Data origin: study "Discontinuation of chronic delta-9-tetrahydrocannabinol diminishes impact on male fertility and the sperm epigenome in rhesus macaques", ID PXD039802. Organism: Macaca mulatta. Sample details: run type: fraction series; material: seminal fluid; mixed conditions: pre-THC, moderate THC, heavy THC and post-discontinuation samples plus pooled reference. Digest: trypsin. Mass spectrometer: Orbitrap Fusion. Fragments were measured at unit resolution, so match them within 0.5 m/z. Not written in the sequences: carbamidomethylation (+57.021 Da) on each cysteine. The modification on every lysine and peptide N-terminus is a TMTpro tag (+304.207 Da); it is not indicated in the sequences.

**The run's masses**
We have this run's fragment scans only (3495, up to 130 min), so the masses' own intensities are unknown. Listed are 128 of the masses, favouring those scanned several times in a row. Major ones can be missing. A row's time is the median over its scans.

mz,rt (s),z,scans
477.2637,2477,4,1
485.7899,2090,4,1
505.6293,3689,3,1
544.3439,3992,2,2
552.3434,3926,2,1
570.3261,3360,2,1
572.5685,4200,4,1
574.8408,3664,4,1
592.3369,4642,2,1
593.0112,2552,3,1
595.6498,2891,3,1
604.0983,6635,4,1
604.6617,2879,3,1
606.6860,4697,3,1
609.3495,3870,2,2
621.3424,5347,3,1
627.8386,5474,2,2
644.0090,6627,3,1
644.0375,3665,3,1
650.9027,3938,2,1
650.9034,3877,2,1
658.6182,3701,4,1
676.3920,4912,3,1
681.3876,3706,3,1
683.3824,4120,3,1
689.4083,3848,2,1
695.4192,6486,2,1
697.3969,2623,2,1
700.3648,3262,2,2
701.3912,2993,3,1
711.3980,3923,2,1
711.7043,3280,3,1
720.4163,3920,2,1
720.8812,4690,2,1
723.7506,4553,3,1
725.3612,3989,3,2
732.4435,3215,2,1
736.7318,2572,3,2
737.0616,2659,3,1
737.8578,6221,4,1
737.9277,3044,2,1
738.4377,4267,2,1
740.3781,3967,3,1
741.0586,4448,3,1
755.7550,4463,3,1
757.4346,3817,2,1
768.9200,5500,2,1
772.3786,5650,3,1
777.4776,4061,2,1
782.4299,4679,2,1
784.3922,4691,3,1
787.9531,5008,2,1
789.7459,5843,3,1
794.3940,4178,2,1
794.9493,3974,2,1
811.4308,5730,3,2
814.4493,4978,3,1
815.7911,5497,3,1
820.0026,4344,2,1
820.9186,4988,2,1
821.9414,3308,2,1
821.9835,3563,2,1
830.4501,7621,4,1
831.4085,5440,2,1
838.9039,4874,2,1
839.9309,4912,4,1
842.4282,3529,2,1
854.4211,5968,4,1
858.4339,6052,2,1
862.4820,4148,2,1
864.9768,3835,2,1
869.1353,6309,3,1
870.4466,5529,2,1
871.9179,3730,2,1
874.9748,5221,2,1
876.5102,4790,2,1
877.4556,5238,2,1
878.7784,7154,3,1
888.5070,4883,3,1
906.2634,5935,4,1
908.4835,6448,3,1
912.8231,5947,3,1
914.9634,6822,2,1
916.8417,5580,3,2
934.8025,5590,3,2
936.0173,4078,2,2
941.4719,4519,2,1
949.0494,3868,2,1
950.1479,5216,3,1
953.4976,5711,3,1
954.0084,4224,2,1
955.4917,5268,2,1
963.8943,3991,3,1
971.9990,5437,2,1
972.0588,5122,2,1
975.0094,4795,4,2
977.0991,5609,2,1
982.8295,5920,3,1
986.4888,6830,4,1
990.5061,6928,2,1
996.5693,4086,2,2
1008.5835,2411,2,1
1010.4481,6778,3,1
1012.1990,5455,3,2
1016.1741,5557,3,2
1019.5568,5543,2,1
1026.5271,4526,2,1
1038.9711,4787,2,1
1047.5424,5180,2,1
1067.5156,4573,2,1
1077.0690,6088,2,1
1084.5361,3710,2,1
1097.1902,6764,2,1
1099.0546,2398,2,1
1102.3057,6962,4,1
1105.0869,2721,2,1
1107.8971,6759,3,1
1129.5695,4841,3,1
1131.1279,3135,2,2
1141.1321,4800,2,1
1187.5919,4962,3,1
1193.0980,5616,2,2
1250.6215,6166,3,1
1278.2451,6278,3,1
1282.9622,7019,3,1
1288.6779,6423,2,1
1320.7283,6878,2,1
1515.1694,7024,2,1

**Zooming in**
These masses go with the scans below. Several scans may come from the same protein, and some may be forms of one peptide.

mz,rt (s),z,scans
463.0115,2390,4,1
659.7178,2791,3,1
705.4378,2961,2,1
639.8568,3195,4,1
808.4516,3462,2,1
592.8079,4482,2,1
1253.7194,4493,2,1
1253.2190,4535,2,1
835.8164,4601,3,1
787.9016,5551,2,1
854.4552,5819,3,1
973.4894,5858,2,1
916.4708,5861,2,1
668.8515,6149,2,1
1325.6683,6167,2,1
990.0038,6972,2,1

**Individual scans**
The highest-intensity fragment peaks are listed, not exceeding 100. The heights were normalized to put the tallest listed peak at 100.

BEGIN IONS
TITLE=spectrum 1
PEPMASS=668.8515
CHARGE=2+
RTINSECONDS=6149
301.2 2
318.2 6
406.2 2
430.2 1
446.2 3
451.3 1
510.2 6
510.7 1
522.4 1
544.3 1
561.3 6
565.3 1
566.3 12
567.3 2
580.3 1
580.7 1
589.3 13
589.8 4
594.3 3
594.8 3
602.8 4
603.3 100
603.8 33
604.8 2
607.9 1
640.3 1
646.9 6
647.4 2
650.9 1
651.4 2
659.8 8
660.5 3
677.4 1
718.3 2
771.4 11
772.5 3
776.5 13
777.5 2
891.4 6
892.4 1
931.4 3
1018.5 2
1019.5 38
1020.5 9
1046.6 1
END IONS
Peptide call: TCPIDQWI (99%)
Source protein: Beta-microseminoprotein (MSMB, P25142)
Ion assignments: 1019.5 is b6; 776.5 is b4; 566.3 is b2; 771.4 is y6; 1020.5 is b6 iso1; 659.8 is parent-H2O++; 318.2 is y2; 891.4 is b5; 561.3 is y4; 931.4 is y7; 446.2 is y3; 772.5 is y6 iso1; 406.2 is b1; 777.5 is b4 iso1; 301.2 is y2-NH3; 567.3 is b2 iso1; 892.4 is b5 iso1

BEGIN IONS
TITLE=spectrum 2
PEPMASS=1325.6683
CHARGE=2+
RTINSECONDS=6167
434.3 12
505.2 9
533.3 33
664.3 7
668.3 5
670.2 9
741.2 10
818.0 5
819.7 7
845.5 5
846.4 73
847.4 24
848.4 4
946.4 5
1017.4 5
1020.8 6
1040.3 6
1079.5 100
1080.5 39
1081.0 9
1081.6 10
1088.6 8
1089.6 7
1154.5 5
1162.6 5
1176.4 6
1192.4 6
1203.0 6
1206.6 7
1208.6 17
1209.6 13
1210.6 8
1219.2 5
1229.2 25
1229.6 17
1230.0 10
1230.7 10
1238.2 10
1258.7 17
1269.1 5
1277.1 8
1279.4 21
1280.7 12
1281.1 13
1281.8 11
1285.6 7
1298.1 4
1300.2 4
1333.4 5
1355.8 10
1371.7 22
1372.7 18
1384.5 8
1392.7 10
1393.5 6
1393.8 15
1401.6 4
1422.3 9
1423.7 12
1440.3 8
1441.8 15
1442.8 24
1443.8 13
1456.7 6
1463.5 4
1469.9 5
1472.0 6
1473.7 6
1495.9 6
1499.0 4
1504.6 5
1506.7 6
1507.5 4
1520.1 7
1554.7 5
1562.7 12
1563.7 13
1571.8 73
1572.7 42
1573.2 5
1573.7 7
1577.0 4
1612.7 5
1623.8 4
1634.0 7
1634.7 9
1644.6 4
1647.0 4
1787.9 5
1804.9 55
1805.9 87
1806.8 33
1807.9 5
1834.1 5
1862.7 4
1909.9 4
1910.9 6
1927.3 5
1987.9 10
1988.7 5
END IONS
Peptide call: EVPTDGNAGLLAEPQIAMFCGR (99%)
Source protein: Amyloid-beta A4 protein (EGK_13348, A0A8J8XRV9)
Ion assignments: 1079.5 is y9; 846.4 is b5; 1571.8 is b13; 1804.9 is y17; 1572.7 is b13 iso1; 1080.5 is y9 iso1; 533.3 is b2; 1442.8 is b12; 847.4 is b5 iso1; 1371.7 is b11; 1372.7 is b11 iso1; 1208.6 is y10; 1258.7 is b10; 1563.7 is y14 iso1; 1209.6 is y10 iso1; 1443.8 is b12 iso1; 434.3 is b1; 1562.7 is y14; 741.2 is y6; 1392.7 is y12; 670.2 is y5; 505.2 is a2; 1088.6 is b8; 1634.0 is y15; 1089.6 is b8 iso1; 1393.5 is y12 iso1; 1910.9 is b16 iso1; 1554.7 is b13-NH3; 1787.9 is y17-NH3; 1017.4 is b7; 1909.9 is b16

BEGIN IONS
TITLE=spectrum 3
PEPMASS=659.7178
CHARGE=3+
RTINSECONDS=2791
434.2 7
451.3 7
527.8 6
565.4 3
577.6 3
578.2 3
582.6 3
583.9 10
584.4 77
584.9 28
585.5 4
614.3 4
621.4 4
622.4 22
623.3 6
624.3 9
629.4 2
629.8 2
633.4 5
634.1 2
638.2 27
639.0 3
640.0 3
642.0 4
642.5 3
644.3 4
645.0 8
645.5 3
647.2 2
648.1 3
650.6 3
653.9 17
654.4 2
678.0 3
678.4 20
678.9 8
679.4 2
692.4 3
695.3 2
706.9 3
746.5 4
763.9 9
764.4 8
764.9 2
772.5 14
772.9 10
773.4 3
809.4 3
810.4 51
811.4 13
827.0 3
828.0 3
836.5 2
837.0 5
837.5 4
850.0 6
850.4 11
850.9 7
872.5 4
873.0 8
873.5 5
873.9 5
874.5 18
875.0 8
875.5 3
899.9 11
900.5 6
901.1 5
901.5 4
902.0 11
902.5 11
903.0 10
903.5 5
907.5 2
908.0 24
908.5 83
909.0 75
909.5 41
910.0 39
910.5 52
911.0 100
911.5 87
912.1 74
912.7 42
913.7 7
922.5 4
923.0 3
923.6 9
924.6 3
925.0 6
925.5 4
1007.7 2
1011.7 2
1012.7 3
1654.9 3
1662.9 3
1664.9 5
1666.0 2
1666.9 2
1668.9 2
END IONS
Peptide call: ECTDLKGNK (99%)
Source protein: Beta-microseminoprotein (MSMB, P25142)
Ion assignments: 584.4 is y5++; 810.4 is b4; 622.4 is y3; 678.4 is b6++; 653.9 is parent-H2O+++; 772.5 is y8++; 811.4 is b4 iso1; 923.6 is b5; 764.4 is b8++; 451.3 is y1; 434.2 is b1; 623.3 is y3 iso1; 527.8 is y4++; 642.0 is y6++; 706.9 is b7++; 692.4 is y7++; 924.6 is b5 iso1; 565.4 is y2; 695.3 is b3

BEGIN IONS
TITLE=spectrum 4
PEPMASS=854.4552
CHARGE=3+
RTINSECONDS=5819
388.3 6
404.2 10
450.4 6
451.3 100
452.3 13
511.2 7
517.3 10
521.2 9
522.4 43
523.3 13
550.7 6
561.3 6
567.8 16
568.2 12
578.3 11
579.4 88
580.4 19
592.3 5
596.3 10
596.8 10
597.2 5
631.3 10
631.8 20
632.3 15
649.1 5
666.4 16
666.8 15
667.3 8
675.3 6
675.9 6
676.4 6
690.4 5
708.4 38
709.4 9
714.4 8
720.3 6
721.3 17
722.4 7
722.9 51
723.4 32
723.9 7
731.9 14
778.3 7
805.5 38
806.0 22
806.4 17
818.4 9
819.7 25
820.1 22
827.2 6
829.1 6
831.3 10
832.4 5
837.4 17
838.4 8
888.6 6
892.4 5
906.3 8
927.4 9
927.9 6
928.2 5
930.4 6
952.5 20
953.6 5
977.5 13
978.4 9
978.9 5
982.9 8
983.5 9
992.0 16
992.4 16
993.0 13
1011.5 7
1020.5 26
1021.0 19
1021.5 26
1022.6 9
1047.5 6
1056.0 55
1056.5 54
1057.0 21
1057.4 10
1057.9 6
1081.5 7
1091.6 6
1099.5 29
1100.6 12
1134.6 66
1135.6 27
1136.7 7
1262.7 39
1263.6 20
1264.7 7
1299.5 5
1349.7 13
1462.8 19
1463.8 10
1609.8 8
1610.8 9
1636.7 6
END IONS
Peptide call: VLNNM[+15.9949]EIGASLFDEEGAK (99%)
Source protein: Phosphoglycerate kinase (PGK2, F7H0D2)
Ion assignments: 451.3 is y1; 579.4 is y3; 1134.6 is b7; 1056.0 is b17++; 722.9 is b11-H2O++; 522.4 is y2; 1262.7 is b9; 805.5 is b12++; 708.4 is y4; 1099.5 is y7; 1135.6 is b7 iso1; 1021.5 is b6; 1020.5 is b16++; 631.8 is b9++; 952.5 is y6; 1263.6 is b9 iso1; 1462.8 is b11; 580.4 is y3 iso1; 837.4 is y5; 992.0 is b15++; 666.4 is b10-H2O++; 731.9 is b11++; 1349.7 is b10; 523.3 is y2 iso1; 452.3 is y1 iso1; 1100.6 is y7 iso1; 1463.8 is b11 iso1; 631.3 is b3; 517.3 is b2; 404.2 is b1; 709.4 is y4 iso1; 1022.6 is b6 iso1; 927.4 is b14++; 1610.8 is b12 iso1; 1609.8 is b12; 714.4 is y11++; 838.4 is y5 iso1; 1011.5 is b16-H2O++; 1081.5 is y7-H2O; 675.3 is b10++; 953.6 is y6 iso1; 892.4 is b5; 690.4 is y4-H2O

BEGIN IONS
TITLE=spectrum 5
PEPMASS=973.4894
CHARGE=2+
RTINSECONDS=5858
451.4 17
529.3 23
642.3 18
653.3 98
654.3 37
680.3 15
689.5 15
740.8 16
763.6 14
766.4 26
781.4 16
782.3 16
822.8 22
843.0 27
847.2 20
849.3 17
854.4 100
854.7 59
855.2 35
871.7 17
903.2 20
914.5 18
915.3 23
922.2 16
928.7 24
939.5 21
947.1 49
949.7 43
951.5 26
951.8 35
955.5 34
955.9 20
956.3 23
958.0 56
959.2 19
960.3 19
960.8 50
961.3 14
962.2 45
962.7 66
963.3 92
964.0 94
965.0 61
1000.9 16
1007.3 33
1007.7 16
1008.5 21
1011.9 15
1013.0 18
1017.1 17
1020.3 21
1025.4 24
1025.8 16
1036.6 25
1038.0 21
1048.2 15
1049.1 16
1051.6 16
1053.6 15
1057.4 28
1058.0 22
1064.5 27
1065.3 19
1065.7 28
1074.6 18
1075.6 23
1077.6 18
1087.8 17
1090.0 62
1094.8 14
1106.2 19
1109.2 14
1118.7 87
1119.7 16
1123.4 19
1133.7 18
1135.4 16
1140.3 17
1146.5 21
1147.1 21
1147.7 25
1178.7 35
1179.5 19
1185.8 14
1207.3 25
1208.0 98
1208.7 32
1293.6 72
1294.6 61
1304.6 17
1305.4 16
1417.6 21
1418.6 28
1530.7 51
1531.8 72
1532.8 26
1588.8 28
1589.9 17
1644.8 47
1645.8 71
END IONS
Peptide call: STCPPCPAELLGGPSV (65%)
Source protein: Ig-like domain-containing protein (F7HL06), if the peptide is right
Ion assignments: 653.3 is b3; 1293.6 is y13; 1294.6 is y13 iso1; 1530.7 is b11; 1644.8 is b13; 654.3 is b3 iso1; 1007.3 is b6; 529.3 is y6; 939.5 is y10; 1417.6 is b10; 642.3 is y7; 1304.6 is b9; 1305.4 is b9 iso1

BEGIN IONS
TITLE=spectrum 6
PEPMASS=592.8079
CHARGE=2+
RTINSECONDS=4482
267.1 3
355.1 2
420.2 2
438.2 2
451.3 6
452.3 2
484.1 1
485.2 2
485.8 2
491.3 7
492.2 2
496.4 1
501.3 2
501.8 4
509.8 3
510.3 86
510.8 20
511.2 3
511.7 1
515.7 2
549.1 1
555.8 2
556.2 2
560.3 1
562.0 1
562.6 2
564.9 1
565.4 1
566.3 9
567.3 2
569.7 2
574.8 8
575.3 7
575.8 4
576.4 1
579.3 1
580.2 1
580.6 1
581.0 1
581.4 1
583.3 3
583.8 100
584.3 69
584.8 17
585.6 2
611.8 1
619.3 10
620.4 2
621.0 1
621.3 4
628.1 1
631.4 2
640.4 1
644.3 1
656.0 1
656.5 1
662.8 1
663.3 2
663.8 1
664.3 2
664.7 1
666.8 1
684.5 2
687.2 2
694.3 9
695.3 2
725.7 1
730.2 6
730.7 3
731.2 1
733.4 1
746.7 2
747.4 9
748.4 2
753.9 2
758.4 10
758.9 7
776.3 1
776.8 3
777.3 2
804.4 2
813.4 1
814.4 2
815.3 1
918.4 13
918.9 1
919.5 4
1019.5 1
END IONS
Peptide call: WQQGNTF (99%)
Source protein: Ig-like domain-containing protein (F7HL06)
Ion assignments: 583.8 is parent-H2O++; 918.4 is b5; 619.3 is b2; 694.3 is y6; 566.3 is y5; 747.4 is b3; 491.3 is b1; 267.1 is y2; 438.2 is y4; 804.4 is b4; 695.3 is y6 iso1; 492.2 is b1 iso1; 620.4 is b2 iso1; 567.3 is y5 iso1; 748.4 is b3 iso1

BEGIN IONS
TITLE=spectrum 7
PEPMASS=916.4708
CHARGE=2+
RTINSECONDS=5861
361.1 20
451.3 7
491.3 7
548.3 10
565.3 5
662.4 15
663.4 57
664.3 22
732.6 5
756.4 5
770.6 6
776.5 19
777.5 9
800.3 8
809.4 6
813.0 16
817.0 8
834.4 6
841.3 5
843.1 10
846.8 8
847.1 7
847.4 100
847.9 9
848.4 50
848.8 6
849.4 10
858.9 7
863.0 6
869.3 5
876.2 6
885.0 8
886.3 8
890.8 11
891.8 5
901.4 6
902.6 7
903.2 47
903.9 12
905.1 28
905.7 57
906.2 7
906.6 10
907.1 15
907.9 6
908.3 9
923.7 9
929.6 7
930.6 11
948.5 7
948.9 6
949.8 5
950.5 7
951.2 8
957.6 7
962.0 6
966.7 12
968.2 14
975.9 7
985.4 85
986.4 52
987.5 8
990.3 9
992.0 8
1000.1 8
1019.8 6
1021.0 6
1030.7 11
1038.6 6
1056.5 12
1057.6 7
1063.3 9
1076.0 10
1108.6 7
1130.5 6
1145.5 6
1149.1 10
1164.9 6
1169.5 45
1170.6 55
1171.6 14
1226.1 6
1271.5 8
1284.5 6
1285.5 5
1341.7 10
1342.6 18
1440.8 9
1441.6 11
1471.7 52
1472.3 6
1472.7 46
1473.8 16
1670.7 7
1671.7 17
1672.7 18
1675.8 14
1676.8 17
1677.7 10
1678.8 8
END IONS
Peptide call: SVGDLAPPEWDWR (99%)
Source protein: Cathepsin F (CTSF, A0A5F7ZFY1)
Ion assignments: 847.4 is b6; 985.4 is y7; 663.4 is b4; 1170.6 is b9; 1471.7 is b11; 986.4 is y7 iso1; 1169.5 is y9; 664.3 is b4 iso1; 361.1 is y2; 776.5 is b5; 662.4 is y4; 1171.6 is b9 iso1; 1056.5 is y8; 1341.7 is y11; 548.3 is b3; 777.5 is b5 iso1; 1440.8 is y12; 1057.6 is y8 iso1; 491.3 is b2

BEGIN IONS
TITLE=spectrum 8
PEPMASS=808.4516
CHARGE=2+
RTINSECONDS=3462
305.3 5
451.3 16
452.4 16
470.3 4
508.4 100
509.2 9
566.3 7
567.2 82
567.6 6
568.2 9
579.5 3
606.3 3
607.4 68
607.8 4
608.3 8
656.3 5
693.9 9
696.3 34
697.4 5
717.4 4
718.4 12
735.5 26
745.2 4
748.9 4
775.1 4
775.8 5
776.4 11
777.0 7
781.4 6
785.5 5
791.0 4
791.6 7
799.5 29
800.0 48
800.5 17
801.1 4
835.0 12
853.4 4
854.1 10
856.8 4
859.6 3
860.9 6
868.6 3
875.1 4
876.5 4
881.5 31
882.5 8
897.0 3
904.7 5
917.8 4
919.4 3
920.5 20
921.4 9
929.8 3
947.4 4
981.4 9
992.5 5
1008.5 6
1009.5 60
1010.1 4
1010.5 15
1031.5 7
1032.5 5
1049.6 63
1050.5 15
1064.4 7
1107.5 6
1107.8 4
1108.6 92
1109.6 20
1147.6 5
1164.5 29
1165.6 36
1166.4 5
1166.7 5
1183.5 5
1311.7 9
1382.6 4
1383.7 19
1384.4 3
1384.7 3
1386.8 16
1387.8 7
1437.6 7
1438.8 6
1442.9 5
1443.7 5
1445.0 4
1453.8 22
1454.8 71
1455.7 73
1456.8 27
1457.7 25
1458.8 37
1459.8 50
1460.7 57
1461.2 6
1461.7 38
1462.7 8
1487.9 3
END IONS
Peptide call: FDENAQVGK (99%)
Source protein: Phosphoglycerate kinase (PGK2, F7H0D2)
Ion assignments: 508.4 is y2; 1108.6 is b7; 567.2 is b2; 607.4 is y3; 1049.6 is y7; 1009.5 is b6; 1165.6 is b8; 696.3 is b3; 881.5 is b5; 1164.5 is y8; 799.5 is parent-H2O++; 735.5 is y4; 1109.6 is b7 iso1; 920.5 is y6; 452.4 is b1; 451.3 is y1; 1050.5 is y7 iso1; 718.4 is y4-NH3; 509.2 is y2 iso1; 921.4 is y6 iso1; 882.5 is b5 iso1; 1031.5 is y7-H2O; 992.5 is b6-NH3; 697.4 is b3 iso1; 853.4 is a5; 717.4 is y4-H2O

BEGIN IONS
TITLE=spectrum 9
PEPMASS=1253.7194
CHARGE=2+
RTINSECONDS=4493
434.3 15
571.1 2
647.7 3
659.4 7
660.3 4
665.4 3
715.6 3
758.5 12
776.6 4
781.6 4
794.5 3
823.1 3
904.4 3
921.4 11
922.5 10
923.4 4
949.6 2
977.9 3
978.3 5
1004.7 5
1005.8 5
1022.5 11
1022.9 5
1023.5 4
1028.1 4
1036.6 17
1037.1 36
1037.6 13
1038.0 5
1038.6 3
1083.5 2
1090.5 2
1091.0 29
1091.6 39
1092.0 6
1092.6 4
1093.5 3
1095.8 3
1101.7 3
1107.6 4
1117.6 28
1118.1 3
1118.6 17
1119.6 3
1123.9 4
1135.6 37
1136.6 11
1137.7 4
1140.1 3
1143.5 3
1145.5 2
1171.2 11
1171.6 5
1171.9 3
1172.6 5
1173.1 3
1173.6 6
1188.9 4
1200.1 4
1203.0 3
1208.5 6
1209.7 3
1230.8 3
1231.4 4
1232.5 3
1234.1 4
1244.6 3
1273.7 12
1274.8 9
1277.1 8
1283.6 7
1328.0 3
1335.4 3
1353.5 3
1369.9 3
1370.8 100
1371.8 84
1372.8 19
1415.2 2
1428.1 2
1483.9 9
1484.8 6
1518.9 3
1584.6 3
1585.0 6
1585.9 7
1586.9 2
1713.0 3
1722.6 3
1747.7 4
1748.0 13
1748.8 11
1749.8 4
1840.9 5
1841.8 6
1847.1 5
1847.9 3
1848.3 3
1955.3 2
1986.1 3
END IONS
Peptide call: EPQVYTLPPPREELTK at M+1 (99%)
Source protein: Ig-like domain-containing protein (F7HL06)
Ion assignments: 1370.8 is y9; 1371.8 is y9 iso1; 1135.6 is b7; 1117.6 is b7-H2O; 1036.6 is y15++; 434.3 is b1; 1748.0 is y12; 758.5 is b4; 1273.7 is y8; 1748.8 is y12 iso1; 1136.6 is b7 iso1; 1022.5 is b6; 921.4 is b5; 1483.9 is y10; 1274.8 is y8 iso1; 1585.9 is y11 iso1; 659.4 is b3; 1585.0 is y11; 1484.8 is y10 iso1; 1841.8 is b13 iso1; 1840.9 is b13; 1847.1 is y13; 1107.6 is a7; 660.3 is b3 iso1; 776.6 is y4-H2O; 904.4 is b5-NH3; 1847.9 is y13 iso1; 794.5 is y4; 665.4 is y3

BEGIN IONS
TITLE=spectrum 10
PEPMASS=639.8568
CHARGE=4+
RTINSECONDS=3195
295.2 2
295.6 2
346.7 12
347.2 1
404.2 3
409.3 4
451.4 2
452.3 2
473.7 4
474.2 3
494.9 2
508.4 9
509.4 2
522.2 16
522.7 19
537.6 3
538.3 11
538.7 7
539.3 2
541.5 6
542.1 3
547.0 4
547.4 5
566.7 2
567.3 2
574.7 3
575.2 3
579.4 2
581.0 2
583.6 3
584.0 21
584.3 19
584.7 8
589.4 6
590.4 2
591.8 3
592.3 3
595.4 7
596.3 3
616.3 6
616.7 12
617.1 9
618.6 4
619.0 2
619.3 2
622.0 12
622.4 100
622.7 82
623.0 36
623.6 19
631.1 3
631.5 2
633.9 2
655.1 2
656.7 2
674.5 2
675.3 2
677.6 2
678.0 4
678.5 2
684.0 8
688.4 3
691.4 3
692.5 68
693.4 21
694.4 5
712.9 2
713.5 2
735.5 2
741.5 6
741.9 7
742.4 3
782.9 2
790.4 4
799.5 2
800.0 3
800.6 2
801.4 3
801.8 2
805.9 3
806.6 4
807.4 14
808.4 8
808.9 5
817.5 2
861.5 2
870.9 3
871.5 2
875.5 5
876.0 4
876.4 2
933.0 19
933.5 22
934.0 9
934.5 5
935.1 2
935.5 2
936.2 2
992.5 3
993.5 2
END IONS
Peptide call: FHVEEEGKGQDPSGK (99%)
Source protein: Phosphoglycerate kinase (PGK2, F7H0D2)
Ion assignments: 622.4 is b11+++; 692.5 is y4; 933.5 is b11++; 693.4 is y4 iso1; 522.7 is b8+++; 584.3 is b10+++; 807.4 is y5; 346.7 is y4++; 538.3 is b6++; 508.4 is y2; 808.4 is y5 iso1; 595.4 is y3; 589.4 is b2; 992.5 is y7; 688.4 is b3; 596.3 is y3 iso1; 590.4 is b2 iso1; 993.5 is y7 iso1; 509.4 is y2 iso1

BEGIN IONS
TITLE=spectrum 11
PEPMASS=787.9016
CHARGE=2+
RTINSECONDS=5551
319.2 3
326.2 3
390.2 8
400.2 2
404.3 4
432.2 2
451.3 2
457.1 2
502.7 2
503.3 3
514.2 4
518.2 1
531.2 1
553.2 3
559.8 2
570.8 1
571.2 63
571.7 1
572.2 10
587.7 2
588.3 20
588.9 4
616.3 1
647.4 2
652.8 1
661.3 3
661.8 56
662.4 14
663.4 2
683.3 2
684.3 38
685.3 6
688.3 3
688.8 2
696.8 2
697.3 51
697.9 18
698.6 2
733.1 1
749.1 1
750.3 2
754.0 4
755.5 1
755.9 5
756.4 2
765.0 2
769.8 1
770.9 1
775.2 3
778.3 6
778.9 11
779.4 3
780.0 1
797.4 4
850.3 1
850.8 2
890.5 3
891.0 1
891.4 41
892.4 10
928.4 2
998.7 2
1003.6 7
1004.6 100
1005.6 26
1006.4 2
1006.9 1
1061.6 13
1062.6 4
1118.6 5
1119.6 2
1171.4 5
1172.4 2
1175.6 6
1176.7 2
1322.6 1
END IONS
Peptide call: VNEMIIGGGM[+15.9949]AY (99%)
Source protein: Phosphoglycerate kinase (PGK2, F7H0D2)
Ion assignments: 1004.6 is b6; 571.2 is y6; 891.4 is b5; 684.3 is y7; 1005.6 is b6 iso1; 1061.6 is b7; 778.9 is parent-H2O++; 892.4 is b5 iso1; 1175.6 is b9; 778.3 is b4; 685.3 is y7 iso1; 1118.6 is b8; 1171.4 is y11; 797.4 is y8; 514.2 is y5; 404.3 is b1; 1062.6 is b7 iso1; 553.2 is y6-H2O; 647.4 is b3; 928.4 is y9; 457.1 is y4; 400.2 is y3; 1176.7 is b9 iso1; 1172.4 is y11 iso1; 1119.6 is b8 iso1

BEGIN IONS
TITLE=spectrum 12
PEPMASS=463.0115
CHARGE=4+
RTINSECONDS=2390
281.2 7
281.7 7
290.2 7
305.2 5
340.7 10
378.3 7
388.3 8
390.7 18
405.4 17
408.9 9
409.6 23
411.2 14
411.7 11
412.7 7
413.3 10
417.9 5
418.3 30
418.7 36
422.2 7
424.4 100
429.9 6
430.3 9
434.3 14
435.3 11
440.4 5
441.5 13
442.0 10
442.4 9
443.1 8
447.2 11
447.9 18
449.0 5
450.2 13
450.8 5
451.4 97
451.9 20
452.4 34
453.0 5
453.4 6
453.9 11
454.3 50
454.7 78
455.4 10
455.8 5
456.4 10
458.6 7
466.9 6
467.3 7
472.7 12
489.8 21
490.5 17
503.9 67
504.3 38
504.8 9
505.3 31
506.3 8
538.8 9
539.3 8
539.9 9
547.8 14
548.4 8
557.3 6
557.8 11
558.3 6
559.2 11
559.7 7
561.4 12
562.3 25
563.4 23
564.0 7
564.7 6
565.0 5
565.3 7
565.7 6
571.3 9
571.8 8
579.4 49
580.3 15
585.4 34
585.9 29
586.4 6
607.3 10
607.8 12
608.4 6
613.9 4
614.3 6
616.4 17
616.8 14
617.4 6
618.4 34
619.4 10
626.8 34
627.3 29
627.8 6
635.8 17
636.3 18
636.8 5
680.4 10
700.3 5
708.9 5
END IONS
Peptide call: EALHNHYTQK (99%)
Source protein: Ig-like domain-containing protein (F7HL06)
Ion assignments: 424.4 is b8+++; 451.4 is y1; 503.9 is b6++; 579.4 is y2; 618.4 is b3; 585.4 is b7++; 616.4 is y7++; 580.3 is y2 iso1; 434.3 is b1; 547.8 is y6++; 680.4 is y3; 619.4 is b3 iso1

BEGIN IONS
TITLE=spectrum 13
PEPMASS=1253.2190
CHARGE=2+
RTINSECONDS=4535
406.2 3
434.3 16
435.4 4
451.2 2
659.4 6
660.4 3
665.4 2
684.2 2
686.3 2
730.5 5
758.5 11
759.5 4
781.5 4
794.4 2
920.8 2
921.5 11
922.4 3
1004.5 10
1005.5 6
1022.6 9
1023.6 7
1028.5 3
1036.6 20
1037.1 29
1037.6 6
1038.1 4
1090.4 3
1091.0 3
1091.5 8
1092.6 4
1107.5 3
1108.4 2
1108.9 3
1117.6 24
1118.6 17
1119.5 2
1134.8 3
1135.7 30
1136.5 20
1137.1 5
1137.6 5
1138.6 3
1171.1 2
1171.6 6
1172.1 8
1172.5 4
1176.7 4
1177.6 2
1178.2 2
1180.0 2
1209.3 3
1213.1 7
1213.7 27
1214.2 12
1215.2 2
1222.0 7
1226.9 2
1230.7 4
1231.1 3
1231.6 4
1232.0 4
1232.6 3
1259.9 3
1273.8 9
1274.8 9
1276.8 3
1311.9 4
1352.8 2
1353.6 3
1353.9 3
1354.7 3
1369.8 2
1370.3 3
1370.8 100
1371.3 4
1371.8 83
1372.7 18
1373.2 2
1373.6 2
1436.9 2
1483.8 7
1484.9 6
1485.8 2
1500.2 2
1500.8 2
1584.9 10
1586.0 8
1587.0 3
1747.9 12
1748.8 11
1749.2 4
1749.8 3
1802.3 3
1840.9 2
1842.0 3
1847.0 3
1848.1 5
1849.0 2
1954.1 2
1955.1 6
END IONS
Peptide call: EPQVYTLPPPREELTK (99%)
Source protein: Ig-like domain-containing protein (F7HL06)
Ion assignments: 1370.8 is y9; 1135.7 is b7; 1117.6 is b7-H2O; 1036.6 is y15++; 1136.5 is b7 iso1; 434.3 is b1; 1747.9 is y12; 1748.8 is y12 iso1; 758.5 is b4; 921.5 is b5; 1584.9 is y11; 1004.5 is b6-H2O; 1022.6 is b6; 1273.8 is y8; 1586.0 is y11 iso1; 1023.6 is b6 iso1; 1483.8 is y10; 1484.9 is y10 iso1; 659.4 is b3; 730.5 is a4; 1848.1 is y13 iso1; 759.5 is b4 iso1; 435.4 is b1 iso1; 1176.7 is y7; 1847.0 is y13; 660.4 is b3 iso1; 922.4 is b5 iso1; 406.2 is a1; 1840.9 is b13; 1954.1 is b14; 665.4 is y3; 1177.6 is y7 iso1; 794.4 is y4; 1352.8 is y9-H2O; 451.2 is y1

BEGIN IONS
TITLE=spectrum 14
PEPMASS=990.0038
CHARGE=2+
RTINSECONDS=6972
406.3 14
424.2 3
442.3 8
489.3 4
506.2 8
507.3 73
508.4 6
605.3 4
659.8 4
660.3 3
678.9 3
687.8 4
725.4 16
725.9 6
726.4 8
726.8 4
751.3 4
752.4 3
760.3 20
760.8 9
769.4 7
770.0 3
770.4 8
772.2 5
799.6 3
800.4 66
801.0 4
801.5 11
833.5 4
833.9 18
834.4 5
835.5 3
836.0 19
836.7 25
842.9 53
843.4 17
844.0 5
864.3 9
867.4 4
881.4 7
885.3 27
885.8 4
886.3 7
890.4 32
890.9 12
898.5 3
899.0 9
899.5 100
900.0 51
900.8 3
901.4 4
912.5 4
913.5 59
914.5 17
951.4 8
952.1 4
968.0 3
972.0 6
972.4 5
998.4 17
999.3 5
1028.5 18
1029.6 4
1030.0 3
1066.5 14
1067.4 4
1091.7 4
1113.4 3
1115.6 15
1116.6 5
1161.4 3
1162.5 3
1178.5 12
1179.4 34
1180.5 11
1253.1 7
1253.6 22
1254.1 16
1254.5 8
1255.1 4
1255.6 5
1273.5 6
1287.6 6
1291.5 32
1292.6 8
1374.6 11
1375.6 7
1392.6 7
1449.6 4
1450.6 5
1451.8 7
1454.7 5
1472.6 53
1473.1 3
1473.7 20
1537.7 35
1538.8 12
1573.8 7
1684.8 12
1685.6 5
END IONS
Peptide call: TTPPVLDSDGSYFLY (99%)
Source protein: Ig-like domain-containing protein (F7HL06)
Ion assignments: 507.3 is b2; 800.4 is b5; 913.5 is b6; 1472.6 is y13; 1537.7 is b12; 1179.4 is y10; 1028.5 is b7; 914.5 is b6 iso1; 1115.6 is b8; 406.3 is b1; 1066.5 is y9; 1538.8 is b12 iso1; 1684.8 is b13; 1180.5 is y10 iso1; 1374.6 is b11; 864.3 is y7; 951.4 is y8; 442.3 is y3; 1573.8 is y14; 1287.6 is b10; 508.4 is b2 iso1; 1454.7 is y13-H2O; 1116.6 is b8 iso1; 1685.6 is b13 iso1; 605.3 is y4; 489.3 is b2-H2O; 1067.4 is y9 iso1; 1029.6 is b7 iso1; 1161.4 is y10-H2O; 424.2 is y3-H2O; 1162.5 is y10-H2O iso1

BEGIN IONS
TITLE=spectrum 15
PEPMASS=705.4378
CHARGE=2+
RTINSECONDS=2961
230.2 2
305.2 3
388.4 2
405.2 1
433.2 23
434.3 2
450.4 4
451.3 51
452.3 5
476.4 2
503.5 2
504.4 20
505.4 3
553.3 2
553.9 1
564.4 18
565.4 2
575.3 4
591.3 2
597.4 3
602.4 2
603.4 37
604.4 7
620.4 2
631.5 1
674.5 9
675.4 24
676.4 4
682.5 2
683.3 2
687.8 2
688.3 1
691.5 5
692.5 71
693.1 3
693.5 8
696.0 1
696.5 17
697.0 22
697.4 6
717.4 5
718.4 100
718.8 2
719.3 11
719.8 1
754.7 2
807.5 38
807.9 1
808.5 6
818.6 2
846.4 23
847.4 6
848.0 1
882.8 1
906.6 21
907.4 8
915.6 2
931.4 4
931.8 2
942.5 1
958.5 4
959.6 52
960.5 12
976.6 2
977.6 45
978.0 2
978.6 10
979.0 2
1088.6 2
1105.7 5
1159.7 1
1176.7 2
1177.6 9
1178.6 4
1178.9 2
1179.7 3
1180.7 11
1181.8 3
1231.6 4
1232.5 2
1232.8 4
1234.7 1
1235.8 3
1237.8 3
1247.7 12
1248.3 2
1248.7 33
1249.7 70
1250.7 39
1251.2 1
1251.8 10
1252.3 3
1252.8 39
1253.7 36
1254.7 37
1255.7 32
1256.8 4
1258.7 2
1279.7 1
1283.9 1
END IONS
Peptide call: QAVDQIK (99%)
Source protein: Ezrin (EZR, F6QSQ3)
Ion assignments: 718.4 is b4; 692.5 is y3; 959.6 is b6; 451.3 is y1; 977.6 is y6; 807.5 is y4; 603.4 is b3; 675.4 is y3-NH3; 433.2 is b1; 846.4 is b5; 906.6 is y5; 504.4 is b2; 564.4 is y2; 696.5 is parent-H2O++; 674.5 is y3-H2O; 907.4 is y5 iso1; 604.4 is b3 iso1; 847.4 is b5 iso1; 452.3 is y1 iso1; 676.4 is y3-NH3 iso1; 575.3 is a3; 505.4 is b2 iso1; 565.4 is y2 iso1

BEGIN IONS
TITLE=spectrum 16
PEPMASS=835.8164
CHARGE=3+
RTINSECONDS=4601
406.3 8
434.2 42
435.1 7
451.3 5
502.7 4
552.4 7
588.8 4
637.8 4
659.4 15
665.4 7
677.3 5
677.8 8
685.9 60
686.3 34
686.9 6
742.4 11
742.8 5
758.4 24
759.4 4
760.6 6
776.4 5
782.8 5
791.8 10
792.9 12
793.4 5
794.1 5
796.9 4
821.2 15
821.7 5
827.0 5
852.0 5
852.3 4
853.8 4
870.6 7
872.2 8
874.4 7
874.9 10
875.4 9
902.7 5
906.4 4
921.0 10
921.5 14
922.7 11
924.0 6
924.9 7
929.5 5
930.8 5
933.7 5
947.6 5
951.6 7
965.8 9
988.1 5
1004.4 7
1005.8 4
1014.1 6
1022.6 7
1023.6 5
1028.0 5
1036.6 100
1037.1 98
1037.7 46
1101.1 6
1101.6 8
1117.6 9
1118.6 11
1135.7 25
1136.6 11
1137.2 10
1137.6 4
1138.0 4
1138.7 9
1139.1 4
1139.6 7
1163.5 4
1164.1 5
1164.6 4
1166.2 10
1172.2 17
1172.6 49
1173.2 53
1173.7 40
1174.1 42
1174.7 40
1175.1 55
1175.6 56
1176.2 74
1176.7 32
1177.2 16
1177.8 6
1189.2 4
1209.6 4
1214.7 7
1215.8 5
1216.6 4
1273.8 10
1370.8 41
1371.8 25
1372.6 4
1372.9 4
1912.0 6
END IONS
Same neutral mass as scan 13, at another charge. The peaks in common include scan 13's b6, b7, y1, y3, y7, y8, y9 and y15++.
Peptide call: EPQVYTLPPPREELTK (99%)
Source protein: Ig-like domain-containing protein (F7HL06)
Ion assignments: 1036.6 is y15++; 685.9 is y9++; 434.2 is b1; 1370.8 is y9; 1176.7 is y7; 1135.7 is b7; 1371.8 is y9 iso1; 758.4 is b4; 659.4 is b3; 921.5 is b5; 792.9 is y11++; 1118.6 is b7-NH3; 742.4 is y10++; 1136.6 is b7 iso1; 921.0 is b13++; 1273.8 is y8; 874.9 is y12++; 791.8 is b11++; 1117.6 is b7-H2O; 406.3 is a1; 665.4 is y3; 1004.4 is b6-H2O; 1022.6 is b6; 435.1 is b1 iso1; 552.4 is y2; 1214.7 is b8-H2O; 924.0 is y13++; 988.1 is y14++; 1215.8 is b8-H2O iso1; 776.4 is y4-H2O; 451.3 is y1; 1023.6 is b6 iso1; 588.8 is y7++; 759.4 is b4 iso1

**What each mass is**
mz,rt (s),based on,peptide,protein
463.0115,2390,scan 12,EALHNHYTQK,Ig-like domain-containing protein (F7HL06)
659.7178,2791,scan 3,ECTDLKGNK,MSMB
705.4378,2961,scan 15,QAVDQIK,EZR
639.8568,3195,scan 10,FHVEEEGKGQDPSGK,PGK2
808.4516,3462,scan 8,FDENAQVGK,PGK2
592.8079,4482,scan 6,WQQGNTF,Ig-like domain-containing protein (F7HL06)
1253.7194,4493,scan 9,EPQVYTLPPPREELTK at M+1,Ig-like domain-containing protein (F7HL06)
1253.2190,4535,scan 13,EPQVYTLPPPREELTK,Ig-like domain-containing protein (F7HL06)
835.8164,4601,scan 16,EPQVYTLPPPREELTK,Ig-like domain-containing protein (F7HL06)
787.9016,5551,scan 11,VNEMIIGGGM[+15.9949]AY,PGK2
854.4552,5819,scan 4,VLNNM[+15.9949]EIGASLFDEEGAK,PGK2
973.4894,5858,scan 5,STCPPCPAELLGGPSV (uncertain),"Ig-like domain-containing protein (F7HL06), if the peptide is right"
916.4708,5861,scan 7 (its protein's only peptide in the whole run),SVGDLAPPEWDWR,CTSF (rests on one peptide)
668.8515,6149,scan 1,TCPIDQWI,MSMB
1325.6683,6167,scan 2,EVPTDGNAGLLAEPQIAMFCGR,Amyloid-beta A4 protein (A0A8J8XRV9)
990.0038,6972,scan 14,TTPPVLDSDGSYFLY,Ig-like domain-containing protein (F7HL06)

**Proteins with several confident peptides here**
- Scans 1 and 3: 2 peptides of Beta-microseminoprotein (MSMB, P25142). These scans cover residues 37-45 and 106-113 of its 114 residues.
- Scans 4, 8, 10 and 11: 4 peptides of Phosphoglycerate kinase (PGK2, F7H0D2). These scans cover residues 104-118, 211-222, 227-244 and 272-280 of its 377 residues.
- Scans 6, 9, 12, 13, 14 and 16: 4 peptides of Ig-like domain-containing protein (F7HL06). These scans cover residues 262-277, 310-324, 334-340 and 347-356 of its 438 residues. Scan 5 may belong here too.